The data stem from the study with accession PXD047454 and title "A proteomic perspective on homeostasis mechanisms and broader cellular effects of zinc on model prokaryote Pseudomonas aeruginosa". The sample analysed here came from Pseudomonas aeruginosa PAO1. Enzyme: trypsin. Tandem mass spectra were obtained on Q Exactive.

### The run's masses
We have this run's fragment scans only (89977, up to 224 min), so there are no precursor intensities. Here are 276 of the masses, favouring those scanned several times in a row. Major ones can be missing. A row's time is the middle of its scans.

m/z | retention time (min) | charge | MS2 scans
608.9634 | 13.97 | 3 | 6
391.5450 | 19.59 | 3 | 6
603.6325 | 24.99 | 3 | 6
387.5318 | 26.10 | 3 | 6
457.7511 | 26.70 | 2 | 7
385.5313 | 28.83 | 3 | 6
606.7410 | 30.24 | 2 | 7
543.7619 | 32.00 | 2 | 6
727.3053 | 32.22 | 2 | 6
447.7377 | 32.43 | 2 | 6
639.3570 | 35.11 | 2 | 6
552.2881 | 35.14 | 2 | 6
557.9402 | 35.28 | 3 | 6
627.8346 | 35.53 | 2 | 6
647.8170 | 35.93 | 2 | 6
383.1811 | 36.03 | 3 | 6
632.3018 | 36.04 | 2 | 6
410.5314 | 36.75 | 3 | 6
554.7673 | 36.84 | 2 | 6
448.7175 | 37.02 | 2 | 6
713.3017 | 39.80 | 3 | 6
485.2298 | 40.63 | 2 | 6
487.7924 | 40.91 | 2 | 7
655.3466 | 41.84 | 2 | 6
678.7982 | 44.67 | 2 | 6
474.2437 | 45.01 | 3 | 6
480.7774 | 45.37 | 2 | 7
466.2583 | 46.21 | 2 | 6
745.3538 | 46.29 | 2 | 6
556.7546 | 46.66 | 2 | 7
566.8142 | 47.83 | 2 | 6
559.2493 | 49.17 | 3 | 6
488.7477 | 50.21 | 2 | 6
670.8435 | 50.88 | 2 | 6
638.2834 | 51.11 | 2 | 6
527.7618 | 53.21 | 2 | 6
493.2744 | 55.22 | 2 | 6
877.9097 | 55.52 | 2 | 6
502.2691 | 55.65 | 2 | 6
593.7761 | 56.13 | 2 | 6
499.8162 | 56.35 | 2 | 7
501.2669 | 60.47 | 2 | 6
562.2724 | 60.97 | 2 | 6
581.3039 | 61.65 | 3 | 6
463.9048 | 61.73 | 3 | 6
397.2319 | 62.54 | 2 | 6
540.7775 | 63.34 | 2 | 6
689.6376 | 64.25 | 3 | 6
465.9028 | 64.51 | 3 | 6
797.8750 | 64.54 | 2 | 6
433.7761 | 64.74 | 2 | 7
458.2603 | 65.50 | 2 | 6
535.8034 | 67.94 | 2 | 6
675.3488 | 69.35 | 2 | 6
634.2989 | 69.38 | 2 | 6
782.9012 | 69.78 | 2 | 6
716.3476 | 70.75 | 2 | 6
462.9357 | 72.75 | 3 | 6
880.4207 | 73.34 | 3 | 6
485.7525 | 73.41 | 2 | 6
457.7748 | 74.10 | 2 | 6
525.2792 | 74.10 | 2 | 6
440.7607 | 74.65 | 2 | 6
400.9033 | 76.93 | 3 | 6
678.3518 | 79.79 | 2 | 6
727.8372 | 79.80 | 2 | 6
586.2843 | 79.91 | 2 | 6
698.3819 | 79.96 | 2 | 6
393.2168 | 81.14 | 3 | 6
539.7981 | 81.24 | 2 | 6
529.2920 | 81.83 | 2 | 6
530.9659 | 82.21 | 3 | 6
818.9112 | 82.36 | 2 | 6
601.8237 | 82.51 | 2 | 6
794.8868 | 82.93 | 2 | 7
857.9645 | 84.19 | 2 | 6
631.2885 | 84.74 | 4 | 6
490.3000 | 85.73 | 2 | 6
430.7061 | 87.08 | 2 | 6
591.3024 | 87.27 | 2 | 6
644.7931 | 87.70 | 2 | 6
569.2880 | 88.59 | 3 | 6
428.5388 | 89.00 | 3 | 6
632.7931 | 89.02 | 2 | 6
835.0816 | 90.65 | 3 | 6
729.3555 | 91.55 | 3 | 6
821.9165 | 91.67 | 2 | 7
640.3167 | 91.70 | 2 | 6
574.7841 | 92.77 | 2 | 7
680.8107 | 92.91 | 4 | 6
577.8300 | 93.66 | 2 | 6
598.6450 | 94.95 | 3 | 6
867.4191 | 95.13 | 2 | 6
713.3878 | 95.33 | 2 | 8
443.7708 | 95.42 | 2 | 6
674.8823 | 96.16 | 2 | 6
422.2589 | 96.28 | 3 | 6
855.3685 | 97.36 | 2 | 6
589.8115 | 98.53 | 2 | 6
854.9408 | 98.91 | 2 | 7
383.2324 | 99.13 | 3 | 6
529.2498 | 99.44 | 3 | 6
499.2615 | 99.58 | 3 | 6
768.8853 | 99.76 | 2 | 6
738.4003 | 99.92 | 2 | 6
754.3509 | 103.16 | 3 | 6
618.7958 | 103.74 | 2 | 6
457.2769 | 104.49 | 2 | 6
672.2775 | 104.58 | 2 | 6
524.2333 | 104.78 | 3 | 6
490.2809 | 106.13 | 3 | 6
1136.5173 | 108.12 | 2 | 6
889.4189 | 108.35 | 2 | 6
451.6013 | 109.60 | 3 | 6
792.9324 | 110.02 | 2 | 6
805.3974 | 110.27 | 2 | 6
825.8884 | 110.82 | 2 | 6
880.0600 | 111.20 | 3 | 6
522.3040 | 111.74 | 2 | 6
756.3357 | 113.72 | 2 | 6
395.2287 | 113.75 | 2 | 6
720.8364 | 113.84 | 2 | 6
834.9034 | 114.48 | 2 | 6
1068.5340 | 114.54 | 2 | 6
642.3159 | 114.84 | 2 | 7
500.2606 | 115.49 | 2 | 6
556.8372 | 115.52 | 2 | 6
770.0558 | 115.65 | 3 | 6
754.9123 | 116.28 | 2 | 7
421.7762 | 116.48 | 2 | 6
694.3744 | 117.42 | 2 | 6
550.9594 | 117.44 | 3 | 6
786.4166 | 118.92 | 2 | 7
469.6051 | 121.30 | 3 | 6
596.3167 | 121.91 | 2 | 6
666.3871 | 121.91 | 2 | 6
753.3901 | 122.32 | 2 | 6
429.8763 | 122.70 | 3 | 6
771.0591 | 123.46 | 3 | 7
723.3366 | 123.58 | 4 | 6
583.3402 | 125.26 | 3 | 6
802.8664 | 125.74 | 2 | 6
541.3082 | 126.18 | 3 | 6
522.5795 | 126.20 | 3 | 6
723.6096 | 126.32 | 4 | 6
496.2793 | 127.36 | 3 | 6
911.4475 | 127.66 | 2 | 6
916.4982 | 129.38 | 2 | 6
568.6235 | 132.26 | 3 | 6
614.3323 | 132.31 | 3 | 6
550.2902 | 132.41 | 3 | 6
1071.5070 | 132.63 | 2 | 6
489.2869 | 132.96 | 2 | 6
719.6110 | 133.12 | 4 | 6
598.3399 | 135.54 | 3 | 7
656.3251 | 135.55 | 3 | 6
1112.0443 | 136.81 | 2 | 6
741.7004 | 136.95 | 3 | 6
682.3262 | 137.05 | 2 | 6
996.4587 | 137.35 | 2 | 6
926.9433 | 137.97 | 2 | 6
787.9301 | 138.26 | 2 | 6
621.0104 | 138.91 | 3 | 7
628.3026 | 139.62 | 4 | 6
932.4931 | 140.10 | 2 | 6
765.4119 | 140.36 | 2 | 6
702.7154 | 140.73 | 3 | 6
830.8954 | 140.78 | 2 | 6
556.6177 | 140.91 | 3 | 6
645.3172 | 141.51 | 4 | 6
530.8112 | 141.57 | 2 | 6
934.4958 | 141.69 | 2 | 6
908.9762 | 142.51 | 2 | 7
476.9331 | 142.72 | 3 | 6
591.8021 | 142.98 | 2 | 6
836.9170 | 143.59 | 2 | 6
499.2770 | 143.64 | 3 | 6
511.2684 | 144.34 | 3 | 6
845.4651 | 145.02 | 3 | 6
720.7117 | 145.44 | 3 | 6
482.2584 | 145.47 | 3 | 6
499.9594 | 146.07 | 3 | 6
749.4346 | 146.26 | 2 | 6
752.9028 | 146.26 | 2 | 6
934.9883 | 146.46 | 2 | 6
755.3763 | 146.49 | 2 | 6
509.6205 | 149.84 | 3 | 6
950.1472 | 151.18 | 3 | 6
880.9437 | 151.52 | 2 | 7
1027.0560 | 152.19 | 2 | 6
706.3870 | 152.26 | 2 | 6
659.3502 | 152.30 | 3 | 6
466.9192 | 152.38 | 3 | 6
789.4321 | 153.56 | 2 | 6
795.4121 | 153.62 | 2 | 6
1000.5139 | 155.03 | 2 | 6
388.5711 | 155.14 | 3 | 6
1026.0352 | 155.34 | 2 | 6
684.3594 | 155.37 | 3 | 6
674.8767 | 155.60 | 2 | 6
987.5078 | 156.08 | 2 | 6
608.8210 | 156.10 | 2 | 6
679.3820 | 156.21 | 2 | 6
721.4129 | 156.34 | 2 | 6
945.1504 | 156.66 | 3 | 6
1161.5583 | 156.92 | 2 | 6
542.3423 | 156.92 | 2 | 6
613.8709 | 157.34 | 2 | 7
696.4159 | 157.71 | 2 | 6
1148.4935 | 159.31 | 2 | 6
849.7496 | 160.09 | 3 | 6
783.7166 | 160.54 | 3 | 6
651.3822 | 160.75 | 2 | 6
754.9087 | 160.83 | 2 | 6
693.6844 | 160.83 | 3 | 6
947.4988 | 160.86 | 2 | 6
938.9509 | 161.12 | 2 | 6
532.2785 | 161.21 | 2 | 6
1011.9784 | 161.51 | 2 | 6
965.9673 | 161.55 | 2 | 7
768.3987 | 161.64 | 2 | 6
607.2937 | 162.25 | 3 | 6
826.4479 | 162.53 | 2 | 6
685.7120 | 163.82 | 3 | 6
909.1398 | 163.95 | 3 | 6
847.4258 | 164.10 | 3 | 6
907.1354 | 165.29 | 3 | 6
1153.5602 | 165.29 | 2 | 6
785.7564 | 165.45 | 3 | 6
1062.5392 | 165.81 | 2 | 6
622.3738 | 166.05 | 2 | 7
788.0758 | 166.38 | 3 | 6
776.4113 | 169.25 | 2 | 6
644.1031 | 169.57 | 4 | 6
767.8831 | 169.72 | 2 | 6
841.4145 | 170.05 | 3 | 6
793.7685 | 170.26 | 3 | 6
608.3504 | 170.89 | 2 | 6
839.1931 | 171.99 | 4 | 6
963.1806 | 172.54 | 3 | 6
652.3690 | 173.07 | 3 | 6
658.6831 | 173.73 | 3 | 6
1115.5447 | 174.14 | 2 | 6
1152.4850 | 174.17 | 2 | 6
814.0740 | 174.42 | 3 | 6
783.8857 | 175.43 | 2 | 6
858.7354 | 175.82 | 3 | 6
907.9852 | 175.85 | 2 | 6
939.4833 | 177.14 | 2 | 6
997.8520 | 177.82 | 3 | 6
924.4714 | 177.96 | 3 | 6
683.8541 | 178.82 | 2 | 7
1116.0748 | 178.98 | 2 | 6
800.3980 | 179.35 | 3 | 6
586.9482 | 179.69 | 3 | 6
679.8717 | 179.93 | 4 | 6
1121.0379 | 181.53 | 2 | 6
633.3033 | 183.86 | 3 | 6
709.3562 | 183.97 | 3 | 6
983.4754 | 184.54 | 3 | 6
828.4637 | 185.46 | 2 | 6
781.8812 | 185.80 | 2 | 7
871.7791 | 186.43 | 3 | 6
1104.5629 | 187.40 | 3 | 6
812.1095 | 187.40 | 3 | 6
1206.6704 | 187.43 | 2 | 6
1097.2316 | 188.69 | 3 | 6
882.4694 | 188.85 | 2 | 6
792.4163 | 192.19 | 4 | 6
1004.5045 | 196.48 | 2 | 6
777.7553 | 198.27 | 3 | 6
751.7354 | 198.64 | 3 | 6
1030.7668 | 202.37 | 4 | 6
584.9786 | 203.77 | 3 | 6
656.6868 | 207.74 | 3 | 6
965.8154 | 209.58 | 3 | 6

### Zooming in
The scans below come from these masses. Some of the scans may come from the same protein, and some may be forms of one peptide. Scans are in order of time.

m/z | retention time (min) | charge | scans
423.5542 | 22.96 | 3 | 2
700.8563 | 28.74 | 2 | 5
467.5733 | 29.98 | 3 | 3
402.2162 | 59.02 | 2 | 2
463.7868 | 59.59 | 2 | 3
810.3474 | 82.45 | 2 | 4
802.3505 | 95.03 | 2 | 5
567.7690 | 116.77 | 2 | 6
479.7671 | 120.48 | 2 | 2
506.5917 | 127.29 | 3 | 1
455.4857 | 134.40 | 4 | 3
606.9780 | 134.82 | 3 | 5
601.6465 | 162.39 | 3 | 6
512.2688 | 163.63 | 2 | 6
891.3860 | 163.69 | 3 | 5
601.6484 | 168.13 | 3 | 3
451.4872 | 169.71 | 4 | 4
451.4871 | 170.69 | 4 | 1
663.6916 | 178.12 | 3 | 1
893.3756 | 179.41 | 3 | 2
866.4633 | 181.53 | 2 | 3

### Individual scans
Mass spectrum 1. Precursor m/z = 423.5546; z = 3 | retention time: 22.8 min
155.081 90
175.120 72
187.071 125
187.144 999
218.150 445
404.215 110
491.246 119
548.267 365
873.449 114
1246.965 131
Fragment annotation: GE internal (187.07); a(2) (187.14); y(2) (218.15); y(4) (404.22); y(5) (491.25); y(6) (548.27)
Candidate: TIKGYGTGSGEAK, 90%

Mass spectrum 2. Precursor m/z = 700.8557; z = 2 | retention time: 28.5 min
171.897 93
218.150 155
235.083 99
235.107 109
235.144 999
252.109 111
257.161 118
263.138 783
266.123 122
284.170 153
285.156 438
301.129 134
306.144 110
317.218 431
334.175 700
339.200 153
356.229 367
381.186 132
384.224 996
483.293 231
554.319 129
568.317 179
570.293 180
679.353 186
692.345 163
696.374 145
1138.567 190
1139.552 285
Fragment annotation: YA internal (235.11); a(2) (235.14); NH internal (252.11); b(2) (263.14); HQ internal (266.12); y(2) (284.17); AVN internal (285.16); YH internal (301.13); YAA internal (306.14); b(3) (334.18); y(3)-NH3 (381.19); y(5) (568.32); y(6)-NH3 (679.35); precursor-NH3(2+) (692.35); y(6) (696.37); y(10) (1138.57)
Candidate: VYAAYHQAVNHK, 90%

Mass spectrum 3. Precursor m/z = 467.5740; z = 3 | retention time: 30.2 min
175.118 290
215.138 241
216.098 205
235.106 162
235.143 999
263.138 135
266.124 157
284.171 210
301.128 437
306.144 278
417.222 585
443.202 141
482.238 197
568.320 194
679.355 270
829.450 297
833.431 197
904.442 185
The same neutral mass as scan 2, at another charge, but 2 min later. Recurring here: that scan's b(2), y(2) and y(5).
Fragment annotation: YA internal (235.11); a(2) (235.14); b(2) (263.14); HQ internal (266.12); y(2) (284.17); YH internal (301.13); YAA internal (306.14); y(7)(2+) (417.22); AAYH internal (443.20); y(5) (568.32); y(6)-NH3 (679.36); y(7) (833.43); b(8) (904.44)
Candidate: VYAAYHQAVNHK, 90%

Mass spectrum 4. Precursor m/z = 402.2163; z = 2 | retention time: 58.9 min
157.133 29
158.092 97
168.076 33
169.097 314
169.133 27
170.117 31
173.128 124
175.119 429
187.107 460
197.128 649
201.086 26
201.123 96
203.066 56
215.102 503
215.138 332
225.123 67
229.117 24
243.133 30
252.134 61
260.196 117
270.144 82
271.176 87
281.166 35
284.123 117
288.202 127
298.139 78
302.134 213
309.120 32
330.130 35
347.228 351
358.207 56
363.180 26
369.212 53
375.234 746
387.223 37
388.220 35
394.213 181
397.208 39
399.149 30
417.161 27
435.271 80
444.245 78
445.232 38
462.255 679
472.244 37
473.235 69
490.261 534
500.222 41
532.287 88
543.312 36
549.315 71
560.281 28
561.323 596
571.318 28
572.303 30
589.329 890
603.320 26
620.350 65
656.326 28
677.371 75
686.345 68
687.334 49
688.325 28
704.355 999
Fragment annotation: y(1)-NH3 (158.09); SL-CO internal (173.13); y(1) (175.12); a(2) (187.11); SL internal (201.12); DS internal (203.07); b(2) (215.10); y(2)-NH3 (271.18); VDS-H2O internal (284.12); y(2) (288.20); VDS internal (302.13); DVD internal (330.13); y(3)-NH3 (358.21); y(3) (375.23); DVDS internal (417.16); y(4)-NH3 (473.24); y(4) (490.26); y(5)-H2O (571.32); y(5)-NH3 (572.30); y(5) (589.33); y(6)-H2O (686.35); y(6)-NH3 (687.33); y(6) (704.36)
Candidate: VDVDSLR, 99%

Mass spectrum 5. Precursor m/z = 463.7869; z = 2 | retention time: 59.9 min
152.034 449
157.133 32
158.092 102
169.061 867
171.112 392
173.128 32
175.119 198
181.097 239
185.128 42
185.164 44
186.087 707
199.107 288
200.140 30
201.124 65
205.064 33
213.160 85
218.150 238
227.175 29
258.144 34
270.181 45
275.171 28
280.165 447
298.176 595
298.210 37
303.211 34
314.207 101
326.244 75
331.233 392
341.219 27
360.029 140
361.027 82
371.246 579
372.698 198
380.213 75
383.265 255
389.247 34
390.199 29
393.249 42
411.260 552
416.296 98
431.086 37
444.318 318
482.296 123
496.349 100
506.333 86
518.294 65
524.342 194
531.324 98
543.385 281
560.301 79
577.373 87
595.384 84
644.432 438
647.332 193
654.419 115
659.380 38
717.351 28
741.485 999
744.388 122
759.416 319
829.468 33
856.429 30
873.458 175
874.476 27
Fragment annotation: LA-CO internal (157.13); a(2) (158.09); b(2)-NH3 (169.06); PT-CO internal (171.11); PT-H2O internal (181.10); LA internal (185.13); VI-CO internal (185.16); b(2) (186.09); PT internal (199.11); y(2)-H2O (200.14); y(2)-NH3 (201.12); VI internal (213.16); y(2) (218.15); IL internal (227.18); PTV-H2O internal (280.17); PTV internal (298.18); ILA internal (298.21); y(3)-NH3 (314.21); VIL internal (326.24); y(3) (331.23); y(7)(2+) (371.25); PTVI internal (411.26); y(4) (444.32); PTVIL internal (524.34); y(5) (543.39); PTVILA internal (595.38); y(6) (644.43); y(7) (741.49)
Candidate: GQPTVILAK, 99%

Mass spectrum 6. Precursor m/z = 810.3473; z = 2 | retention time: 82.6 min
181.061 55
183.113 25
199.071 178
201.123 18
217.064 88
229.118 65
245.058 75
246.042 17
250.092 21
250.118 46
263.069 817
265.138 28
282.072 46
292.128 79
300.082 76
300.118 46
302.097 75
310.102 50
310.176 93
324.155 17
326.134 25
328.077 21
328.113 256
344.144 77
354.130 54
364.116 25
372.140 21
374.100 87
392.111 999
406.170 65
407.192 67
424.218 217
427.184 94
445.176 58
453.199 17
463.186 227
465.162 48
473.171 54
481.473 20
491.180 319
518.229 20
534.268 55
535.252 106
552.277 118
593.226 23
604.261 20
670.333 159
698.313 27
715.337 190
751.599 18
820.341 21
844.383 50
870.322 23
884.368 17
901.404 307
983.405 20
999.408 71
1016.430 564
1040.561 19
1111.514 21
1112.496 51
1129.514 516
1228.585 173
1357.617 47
Fragment annotation: b(2)-CH4SO (199.07); EV-CO internal (201.12); EV internal (229.12); b(2)-H2O (245.06); b(2) (263.07); YQ internal (292.13); DGE internal (302.10); y(2) (310.18); DEV-H2O internal (326.13); b(3)-CH4SO (328.11); DEV internal (344.14); a(3) (364.12); b(3)-H2O (374.10); b(3) (392.11); YQN internal (406.17); y(3)-NH3 (407.19); y(3) (424.22); b(4)-CH4SO (427.18); a(4) (463.19); DGEY internal (465.16); b(4)-H2O (473.17); b(4) (491.18); y(4)-H2O (534.27); y(4)-NH3 (535.25); y(4) (552.28); b(5) (604.26); y(5)-NH3 (698.31); y(5) (715.34); y(6) (844.38); y(7) (901.40); y(8)-NH3 (999.41); y(8) (1016.43); y(9)-NH3 (1112.50); y(9) (1129.51); y(10) (1228.59); y(11) (1357.62)
Candidate: M[Oxidation]DEVIDGEYQNYK, 99%

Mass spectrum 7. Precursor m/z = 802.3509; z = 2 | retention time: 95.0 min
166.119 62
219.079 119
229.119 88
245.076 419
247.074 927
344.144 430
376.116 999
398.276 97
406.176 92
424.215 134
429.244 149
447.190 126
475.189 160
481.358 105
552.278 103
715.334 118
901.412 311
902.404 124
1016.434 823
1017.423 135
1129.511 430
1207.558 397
Compared with scan 6, this peptide measures about 15.99 Da lighter. Shared peaks include scan 6's y(3), y(4), y(5), y(7), y(8) and y(9). Moved by the same mass: that scan's b(2) to 247.07, b(3) to 376.12, b(4) to 475.19.
Fragment annotation: a(2) (219.08); EV internal (229.12); DE internal (245.08); b(2) (247.07); DEV internal (344.14); b(3) (376.12); y(3) (424.22); a(4) (447.19); b(4) (475.19); y(4) (552.28); y(5) (715.33); y(7) (901.41); y(8) (1016.43); y(9) (1129.51)
Candidate: MDEVIDGEYQNYK, 99%

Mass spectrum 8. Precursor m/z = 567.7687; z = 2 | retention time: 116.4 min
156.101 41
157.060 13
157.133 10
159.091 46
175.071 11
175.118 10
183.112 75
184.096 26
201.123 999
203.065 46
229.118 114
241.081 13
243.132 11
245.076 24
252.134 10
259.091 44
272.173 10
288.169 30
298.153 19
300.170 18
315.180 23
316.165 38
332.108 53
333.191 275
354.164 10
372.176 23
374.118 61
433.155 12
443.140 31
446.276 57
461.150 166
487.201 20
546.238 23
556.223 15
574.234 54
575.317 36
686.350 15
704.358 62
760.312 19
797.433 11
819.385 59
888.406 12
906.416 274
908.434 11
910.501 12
Fragment annotation: imm W (159.09); SD-CO internal (175.07); a(2) (201.12); SD internal (203.07); b(2) (229.12); EE-H2O internal (241.08); EI internal (243.13); DE internal (245.08); EE internal (259.09); IW-CO internal (272.17); IW internal (300.17); y(2)-H2O (315.18); y(2)-NH3 (316.17); SDE internal (332.11); y(2) (333.19); EEI-H2O internal (354.16); EEI internal (372.18); DEE internal (374.12); y(3) (446.28); SDEE internal (461.15); DEEI internal (487.20); y(4) (575.32); y(5)-H2O (686.35); y(5) (704.36); y(6) (819.39); y(7)-H2O (888.41); y(7) (906.42)
Candidate: DLSDEEIWK, 99%

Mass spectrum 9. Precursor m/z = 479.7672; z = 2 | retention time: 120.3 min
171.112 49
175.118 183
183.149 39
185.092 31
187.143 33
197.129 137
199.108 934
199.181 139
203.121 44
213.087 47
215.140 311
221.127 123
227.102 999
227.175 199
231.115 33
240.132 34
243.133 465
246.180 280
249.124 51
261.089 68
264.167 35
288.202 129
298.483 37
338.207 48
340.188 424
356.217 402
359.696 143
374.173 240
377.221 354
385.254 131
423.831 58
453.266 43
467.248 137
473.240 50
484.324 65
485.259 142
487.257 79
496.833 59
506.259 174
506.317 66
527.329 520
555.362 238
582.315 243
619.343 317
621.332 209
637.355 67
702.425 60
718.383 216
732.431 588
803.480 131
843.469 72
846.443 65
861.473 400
Fragment annotation: a(2) (199.11); LL-CO internal (199.18); MV-CO internal (203.12); EL-CO internal (215.14); b(2) (227.10); LL internal (227.18); MV internal (231.12); EL internal (243.13); y(2) (246.18); EM internal (261.09); ELL-H2O internal (338.21); b(3) (340.19); ELL internal (356.22); LEM internal (374.17); y(3) (377.22); b(4) (453.27); LEMV internal (473.24); ELLE internal (485.26); LLEM internal (487.26); y(4) (506.26); b(5) (582.32); y(5) (619.34); y(6) (732.43); y(7)-H2O (843.47); y(7) (861.47)
Candidate: PELLEMVK, 99%

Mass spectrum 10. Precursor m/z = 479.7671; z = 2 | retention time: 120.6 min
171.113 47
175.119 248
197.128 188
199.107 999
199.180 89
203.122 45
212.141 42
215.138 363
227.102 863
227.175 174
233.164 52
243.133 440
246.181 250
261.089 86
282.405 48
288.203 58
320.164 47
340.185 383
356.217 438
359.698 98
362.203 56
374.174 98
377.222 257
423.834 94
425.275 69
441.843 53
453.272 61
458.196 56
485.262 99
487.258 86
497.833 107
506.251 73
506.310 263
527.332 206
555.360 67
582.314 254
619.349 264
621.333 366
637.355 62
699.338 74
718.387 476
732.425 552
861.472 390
The same precursor as scan 9 and at about the same time. Recurring here: that scan's b(3), b(4), b(5), y(2), y(3), y(5), y(6) and y(7).
Fragment annotation: a(2) (199.11); LL-CO internal (199.18); EL-CO internal (215.14); b(2) (227.10); LL internal (227.18); EL internal (243.13); y(2) (246.18); EM internal (261.09); b(3) (340.19); ELL internal (356.22); LEM internal (374.17); y(3) (377.22); a(4) (425.28); b(4) (453.27); ELLE internal (485.26); LLEM internal (487.26); b(5) (582.31); y(5) (619.35); y(6) (732.43); y(7) (861.47)
Candidate: PELLEMVK, 99%

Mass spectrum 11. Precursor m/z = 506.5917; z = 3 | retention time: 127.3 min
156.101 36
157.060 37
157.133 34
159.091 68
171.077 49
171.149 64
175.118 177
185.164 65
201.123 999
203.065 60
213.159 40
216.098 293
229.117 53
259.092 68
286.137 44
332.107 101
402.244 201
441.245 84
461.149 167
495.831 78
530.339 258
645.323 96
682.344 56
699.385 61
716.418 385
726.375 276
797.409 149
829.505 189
Against scan 8, the neutral mass is about 383.23 Da heavier. Recurring here: scan 8's b(2). Shifted by that mass: scan 8's y(2) to 716.42 (y(5) here), y(3) to 829.51 (y(6) here).
Fragment annotation: imm W (159.09); y(1) (175.12); a(2) (201.12); SD internal (203.07); b(2) (229.12); EE internal (259.09); SDE internal (332.11); y(3) (402.24); SDEE internal (461.15); y(4) (530.34); y(10)(2+) (645.32); y(5)-NH3 (699.39); y(5) (716.42); y(6) (829.51)
Candidate: DLSDEEIWKLNR, 99%

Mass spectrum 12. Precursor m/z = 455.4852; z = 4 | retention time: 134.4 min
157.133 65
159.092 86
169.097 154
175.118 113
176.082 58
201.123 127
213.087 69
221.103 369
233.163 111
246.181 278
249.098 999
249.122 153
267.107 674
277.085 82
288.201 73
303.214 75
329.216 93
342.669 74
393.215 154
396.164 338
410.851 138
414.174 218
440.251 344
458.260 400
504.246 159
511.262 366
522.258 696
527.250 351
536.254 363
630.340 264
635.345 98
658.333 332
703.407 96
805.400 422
Fragment annotation: y(2) (246.18); b(2)-H2O (249.10); b(2) (267.11); EM[Oxidation] internal (277.09); y(3)-CH4SO (329.22); y(3) (393.22); b(3)-H2O (396.16); b(3) (414.17); y(4)-CH4SO (458.26); y(4)-H2O (504.25); y(4) (522.26); b(9)-H2O(2+) (527.25); b(9)(2+) (536.25); y(5) (635.35)
Candidate: EHFFGARPELLEM[Oxidation]VK, 99%

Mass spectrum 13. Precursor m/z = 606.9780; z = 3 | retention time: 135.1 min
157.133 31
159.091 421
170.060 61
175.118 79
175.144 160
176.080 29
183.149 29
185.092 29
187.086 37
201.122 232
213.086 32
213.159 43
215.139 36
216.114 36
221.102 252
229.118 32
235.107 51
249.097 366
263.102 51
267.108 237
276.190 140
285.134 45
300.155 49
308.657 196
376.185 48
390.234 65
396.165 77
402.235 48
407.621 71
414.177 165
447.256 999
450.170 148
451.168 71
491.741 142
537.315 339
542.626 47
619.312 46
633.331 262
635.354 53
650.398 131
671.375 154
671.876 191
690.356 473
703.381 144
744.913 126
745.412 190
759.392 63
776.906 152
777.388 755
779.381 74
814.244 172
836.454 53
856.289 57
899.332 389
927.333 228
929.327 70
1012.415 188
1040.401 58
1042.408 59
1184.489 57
The same neutral mass as scan 12, at another charge. Recurring here: that scan's b(2), b(3) and y(5).
Fragment annotation: b(2)-H2O (249.10); b(2) (267.11); y(3)-NH3 (376.19); b(3)-H2O (396.17); b(3) (414.18); y(5) (635.35); y(12)-CH4SO(2+) (671.38); y(12)-CH4SO(2+) 13C (671.88); y(12)(2+) (703.38); y(13)-CH4SO(2+) (744.91); y(13)-CH4SO(2+) 13C (745.41); y(13)(2+) (776.91); y(14)-H2O(2+) (836.45)
Candidate: EHFFGARPELLEM[Oxidation]VK, 60%

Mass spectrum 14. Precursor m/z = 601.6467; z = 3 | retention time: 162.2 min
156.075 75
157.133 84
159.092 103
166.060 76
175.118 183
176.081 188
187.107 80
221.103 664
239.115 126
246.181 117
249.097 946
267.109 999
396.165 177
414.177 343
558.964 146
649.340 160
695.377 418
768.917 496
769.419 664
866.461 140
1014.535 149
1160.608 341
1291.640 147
Against scan 12, the neutral mass is about 15.99 Da lighter. The peaks in common include that scan's b(2), b(3) and y(2).
Fragment annotation: a(2) (239.12); y(2) (246.18); b(2)-H2O (249.10); b(2) (267.11); b(3)-H2O (396.17); b(3) (414.18); b(11)(2+) (649.34); y(12)(2+) (695.38); y(13)(2+) (768.92); y(13)(2+) 13C (769.42)
Candidate: EHFFGARPELLEMVK, 90%

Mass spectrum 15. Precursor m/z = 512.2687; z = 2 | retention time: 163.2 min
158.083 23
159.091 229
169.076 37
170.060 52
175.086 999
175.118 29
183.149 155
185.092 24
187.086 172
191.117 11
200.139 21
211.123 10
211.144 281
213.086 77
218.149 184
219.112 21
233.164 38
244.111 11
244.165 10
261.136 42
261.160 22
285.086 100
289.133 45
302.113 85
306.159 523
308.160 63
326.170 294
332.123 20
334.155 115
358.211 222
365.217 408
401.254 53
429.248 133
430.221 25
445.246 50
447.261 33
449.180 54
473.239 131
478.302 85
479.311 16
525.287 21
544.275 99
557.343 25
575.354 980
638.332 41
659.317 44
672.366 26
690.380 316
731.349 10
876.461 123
Fragment annotation: imm W (159.09); PL-CO internal (183.15); DP-CO internal (185.09); FA-CO internal (191.12); y(2)-H2O (200.14); PL internal (211.14); DP internal (213.09); y(2) (218.15); FA internal (219.11); LF-CO internal (233.16); LF internal (261.16); WD internal (302.11); a(2) (306.16); DPL internal (326.17); b(2) (334.16); PLF internal (358.21); y(3) (365.22); PLFA internal (429.25); y(7)-NH3(2+) (430.22); b(3) (449.18); DPLF internal (473.24); y(4) (478.30); y(5) (575.35); b(5) (659.32); y(6)-H2O (672.37); y(6) (690.38); y(7) (876.46)
Candidate: FWDPLFAK, 99%

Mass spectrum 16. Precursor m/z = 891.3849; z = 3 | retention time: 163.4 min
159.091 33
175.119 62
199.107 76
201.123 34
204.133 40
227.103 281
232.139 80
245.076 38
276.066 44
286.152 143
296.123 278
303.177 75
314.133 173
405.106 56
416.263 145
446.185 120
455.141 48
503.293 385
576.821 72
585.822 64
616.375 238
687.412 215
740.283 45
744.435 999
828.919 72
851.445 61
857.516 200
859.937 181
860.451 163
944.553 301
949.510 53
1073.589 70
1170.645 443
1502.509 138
Fragment annotation: imm W (159.09); y(1) (175.12); EP-CO internal (199.11); SL internal (201.12); EP internal (227.10); y(2) (232.14); DE internal (245.08); C[Carbamidomethyl]D internal (276.07); b(2) (286.15); PES-H2O internal (296.12); y(3) (303.18); PES internal (314.13); EC[Carbamidomethyl]D internal (405.11); y(4) (416.26); b(3) (446.19); C[Carbamidomethyl]FM[Oxidation] internal (455.14); y(5) (503.29); y(12)-H2O(2+) (576.82); y(12)(2+) (585.82); y(6) (616.38); y(7) (687.41); b(5) (740.28); y(8) (744.44); y(9) (857.52); y(10) (944.55); y(11) (1073.59); y(12) (1170.65); b(12) (1502.51)
Candidate: VWC[Carbamidomethyl]FM[Oxidation]GDGEC[Carbamidomethyl]DEPESLGAISLAGR, 99%

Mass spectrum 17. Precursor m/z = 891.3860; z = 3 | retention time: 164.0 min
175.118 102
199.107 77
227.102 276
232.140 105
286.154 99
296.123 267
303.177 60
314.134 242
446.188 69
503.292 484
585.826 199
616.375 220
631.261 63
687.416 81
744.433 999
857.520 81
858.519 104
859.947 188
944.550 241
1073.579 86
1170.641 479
Same precursor as scan 16. The peaks in common include that scan's y(5), y(6), y(7), y(8), y(9), y(10), y(12) and y(12)(2+).
Fragment annotation: y(1) (175.12); EP-CO internal (199.11); EP internal (227.10); y(2) (232.14); b(2) (286.15); PES-H2O internal (296.12); y(3) (303.18); PES internal (314.13); b(3) (446.19); y(5) (503.29); y(12)(2+) (585.83); y(6) (616.38); y(7) (687.42); y(8) (744.43); y(9) (857.52); y(10) (944.55); y(12) (1170.64)
Candidate: VWC[Carbamidomethyl]FM[Oxidation]GDGEC[Carbamidomethyl]DEPESLGAISLAGR, 99%

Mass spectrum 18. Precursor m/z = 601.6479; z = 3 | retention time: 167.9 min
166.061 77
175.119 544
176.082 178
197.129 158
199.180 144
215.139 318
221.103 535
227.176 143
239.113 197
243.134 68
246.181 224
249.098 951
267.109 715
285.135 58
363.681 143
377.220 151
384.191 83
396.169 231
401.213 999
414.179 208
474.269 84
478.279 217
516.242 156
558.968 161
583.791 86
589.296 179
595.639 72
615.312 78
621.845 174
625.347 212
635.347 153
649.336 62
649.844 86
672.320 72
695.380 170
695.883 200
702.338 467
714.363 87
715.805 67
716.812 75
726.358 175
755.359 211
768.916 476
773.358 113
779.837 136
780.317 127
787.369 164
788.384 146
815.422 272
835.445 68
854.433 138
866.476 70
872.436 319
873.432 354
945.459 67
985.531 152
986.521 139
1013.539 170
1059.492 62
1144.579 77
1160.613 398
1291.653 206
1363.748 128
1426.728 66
Same precursor as scan 14, but 6 min later. Recurring here: that scan's b(2), b(3), b(11)(2+), y(2), y(12)(2+) and y(13)(2+).
Fragment annotation: a(2) (239.11); y(2) (246.18); b(2)-H2O (249.10); b(2) (267.11); y(3) (377.22); b(3)-H2O (396.17); b(3) (414.18); b(10)-H2O(2+) (583.79); precursor-H2O(3+) (595.64); y(11)(2+) (621.85); b(11)(2+) (649.34); y(12)(2+) (695.38); y(12)(2+) 13C (695.88); y(13)(2+) (768.92); b(12) (1426.73)
Candidate: EHFFGARPELLEMVK, 90%
Probable second peptide in the scan: KGDELETVILSVDPER, 3+, precursor 600.65. Ions: y(1) (175.12); y(3) (401.21); y(4) (516.24); y(5) (615.31); b(6) (672.32); y(6) (702.34); y(7) (815.42); b(8) (872.44)

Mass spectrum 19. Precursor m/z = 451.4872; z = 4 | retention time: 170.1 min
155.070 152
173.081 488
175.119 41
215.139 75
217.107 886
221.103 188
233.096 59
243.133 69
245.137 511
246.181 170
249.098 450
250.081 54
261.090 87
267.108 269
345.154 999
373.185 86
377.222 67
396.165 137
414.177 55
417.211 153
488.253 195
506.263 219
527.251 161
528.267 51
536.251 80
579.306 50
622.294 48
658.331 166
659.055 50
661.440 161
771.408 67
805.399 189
The same neutral mass as scan 14, at another charge, but 8 min later. Shared peaks include that scan's b(2), b(3) and y(2).
Fragment annotation: EL-CO internal (215.14); EM-CO internal (233.10); EL internal (243.13); y(2) (246.18); b(2)-H2O (249.10); EM internal (261.09); b(2) (267.11); b(6)(2+) (345.15); y(3) (377.22); b(3)-H2O (396.17); b(3) (414.18); y(4)-H2O (488.25); y(4) (506.26); b(9)-H2O(2+) (527.25); b(9)(2+) (536.25)
Candidate: EHFFGARPELLEMVK, 99%

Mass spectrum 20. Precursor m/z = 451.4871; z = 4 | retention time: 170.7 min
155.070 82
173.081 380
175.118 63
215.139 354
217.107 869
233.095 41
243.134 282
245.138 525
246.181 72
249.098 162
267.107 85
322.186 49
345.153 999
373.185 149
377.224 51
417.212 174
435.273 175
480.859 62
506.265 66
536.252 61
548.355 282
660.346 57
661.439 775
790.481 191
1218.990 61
The same precursor as scan 19. Recurring here: that scan's b(2), b(6)(2+), b(9)(2+), y(2), y(3) and y(4).
Fragment annotation: y(2) (246.18); b(2)-H2O (249.10); b(2) (267.11); b(6)(2+) (345.15); y(3) (377.22); y(4) (506.27); b(9)(2+) (536.25)
Candidate: EHFFGARPELLEMVK, 90%

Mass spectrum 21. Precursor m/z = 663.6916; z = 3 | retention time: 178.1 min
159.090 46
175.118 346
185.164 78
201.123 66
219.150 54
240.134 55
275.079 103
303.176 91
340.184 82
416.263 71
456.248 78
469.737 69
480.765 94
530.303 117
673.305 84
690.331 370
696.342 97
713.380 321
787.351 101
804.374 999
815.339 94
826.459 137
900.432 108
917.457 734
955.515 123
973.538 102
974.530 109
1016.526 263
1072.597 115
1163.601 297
Fragment annotation: y(1) (175.12); b(2)-H2O (240.13); NC[Carbamidomethyl] internal (275.08); y(2) (303.18); y(3) (416.26); y(4) (530.30); y(5)-NH3 (673.31); y(5) (690.33); b(6) (713.38); y(6)-NH3 (787.35); y(6) (804.37); b(7) (826.46); y(7)-NH3 (900.43); y(7) (917.46); b(8)-H2O (955.52); b(8) (973.54); y(8) (1016.53); b(9) (1072.60); y(9) (1163.60)
Candidate: EKLDNLIFVINC[Carbamidomethyl]NLQR, 99%

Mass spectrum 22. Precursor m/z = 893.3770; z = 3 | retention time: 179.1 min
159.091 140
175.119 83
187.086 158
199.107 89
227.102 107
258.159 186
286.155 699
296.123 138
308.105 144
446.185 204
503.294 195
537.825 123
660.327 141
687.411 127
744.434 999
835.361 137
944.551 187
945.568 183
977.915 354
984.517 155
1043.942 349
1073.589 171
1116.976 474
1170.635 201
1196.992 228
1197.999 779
Fragment annotation: imm W (159.09); y(1) (175.12); EP-CO internal (199.11); EP internal (227.10); a(2) (258.16); b(2) (286.16); C[Carbamidomethyl]F internal (308.11); b(3) (446.19); y(5) (503.29); y(7) (687.41); y(8) (744.43); y(10) (944.55); y(19)(2+) (977.92); y(11) (1073.59); y(21)(2+) (1116.98); y(12) (1170.64); y(22)(2+) (1196.99)
Candidate: VWC[Carbamidomethyl]FMGDGEC[Carbamidomethyl]DEPESLGAISLAGR plus a sodium ion in place of a proton (+21.982 Da), site not determined, 40%

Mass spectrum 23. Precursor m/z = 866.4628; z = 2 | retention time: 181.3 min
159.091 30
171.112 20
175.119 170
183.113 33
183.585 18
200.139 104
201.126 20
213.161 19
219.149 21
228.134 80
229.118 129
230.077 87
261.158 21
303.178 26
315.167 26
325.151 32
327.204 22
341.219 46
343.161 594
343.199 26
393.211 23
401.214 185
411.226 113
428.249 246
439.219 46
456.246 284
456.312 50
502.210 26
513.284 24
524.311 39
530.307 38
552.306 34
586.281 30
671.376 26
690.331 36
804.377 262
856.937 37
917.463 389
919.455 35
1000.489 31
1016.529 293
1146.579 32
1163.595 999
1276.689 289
Relative to scan 21, the neutral mass is about 257.14 Da lighter. The peaks in common include that scan's y(1), y(2), y(4), y(5), y(6), y(7), y(8) and y(9). Shifted by that mass: that scan's b(6) to 456.25 (b(4) here).
Fragment annotation: y(1) (175.12); NL-CO internal (200.14); a(2) (201.13); VI internal (213.16); NL internal (228.13); b(2) (229.12); DN internal (230.08); IF internal (261.16); y(2) (303.18); a(3) (315.17); b(3)-H2O (325.15); VIN internal (327.20); NLI internal (341.22); b(3) (343.16); a(4) (428.25); b(4)-NH3 (439.22); b(4) (456.25); INC[Carbamidomethyl]N internal (502.21); y(4)-NH3 (513.28); y(4) (530.31); b(5)-NH3 (552.31); y(5) (690.33); y(6) (804.38); y(7) (917.46); y(8) (1016.53); y(9)-NH3 (1146.58); y(9) (1163.60); y(10) (1276.69)
Candidate: LDNLIFVINC[Carbamidomethyl]NLQR, 99%

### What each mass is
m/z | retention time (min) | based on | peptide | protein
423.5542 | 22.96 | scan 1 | TIKGYGTGSGEAK | aceE
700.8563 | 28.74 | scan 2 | VYAAYHQAVNHK | aceE
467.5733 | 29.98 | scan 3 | VYAAYHQAVNHK | aceE
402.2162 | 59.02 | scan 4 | VDVDSLR | aceE
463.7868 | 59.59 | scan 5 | GQPTVILAK | aceE
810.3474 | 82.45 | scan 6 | M[Oxidation]DEVIDGEYQNYK | aceE
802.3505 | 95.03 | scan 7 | MDEVIDGEYQNYK | aceE
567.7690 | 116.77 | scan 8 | DLSDEEIWK | aceE
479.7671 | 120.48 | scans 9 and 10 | PELLEMVK | aceE
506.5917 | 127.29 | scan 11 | DLSDEEIWKLNR | aceE
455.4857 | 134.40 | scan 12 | EHFFGARPELLEM[Oxidation]VK | aceE
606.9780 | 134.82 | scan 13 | EHFFGARPELLEM[Oxidation]VK (uncertain) | aceE, if the peptide is right
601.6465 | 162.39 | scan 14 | EHFFGARPELLEMVK | aceE
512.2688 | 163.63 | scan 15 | FWDPLFAK | aceE
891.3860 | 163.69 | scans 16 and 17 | VWC[Carbamidomethyl]FM[Oxidation]GDGEC[Carbamidomethyl]DEPESLGAISLAGR | aceE
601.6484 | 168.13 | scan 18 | EHFFGARPELLEMVK | aceE
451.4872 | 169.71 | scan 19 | EHFFGARPELLEMVK | aceE
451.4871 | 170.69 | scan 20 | EHFFGARPELLEMVK | aceE
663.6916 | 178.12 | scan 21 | EKLDNLIFVINC[Carbamidomethyl]NLQR | aceE
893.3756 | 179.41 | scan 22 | VWC[Carbamidomethyl]FMGDGEC[Carbamidomethyl]DEPESLGAISLAGR, carrying a sodium ion in place of a proton (+21.982 Da) at an undetermined site (only a guess) | aceE, if the peptide is right
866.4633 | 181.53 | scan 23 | LDNLIFVINC[Carbamidomethyl]NLQR | aceE

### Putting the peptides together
- Scans 1, 2, 3, 4, 5, 6, 7, 8, 9, 10, 11, 12, 14, 15, 16, 17, 18, 19, 20, 21 and 23: 13 peptides of Pyruvate dehydrogenase E1 component (aceE, Q59637). These scans cover residues 219-258, 292-299, 309-321, 330-356, 364-397 and 406-412 of its 882 residues. Scans 13 and 22 may belong here too.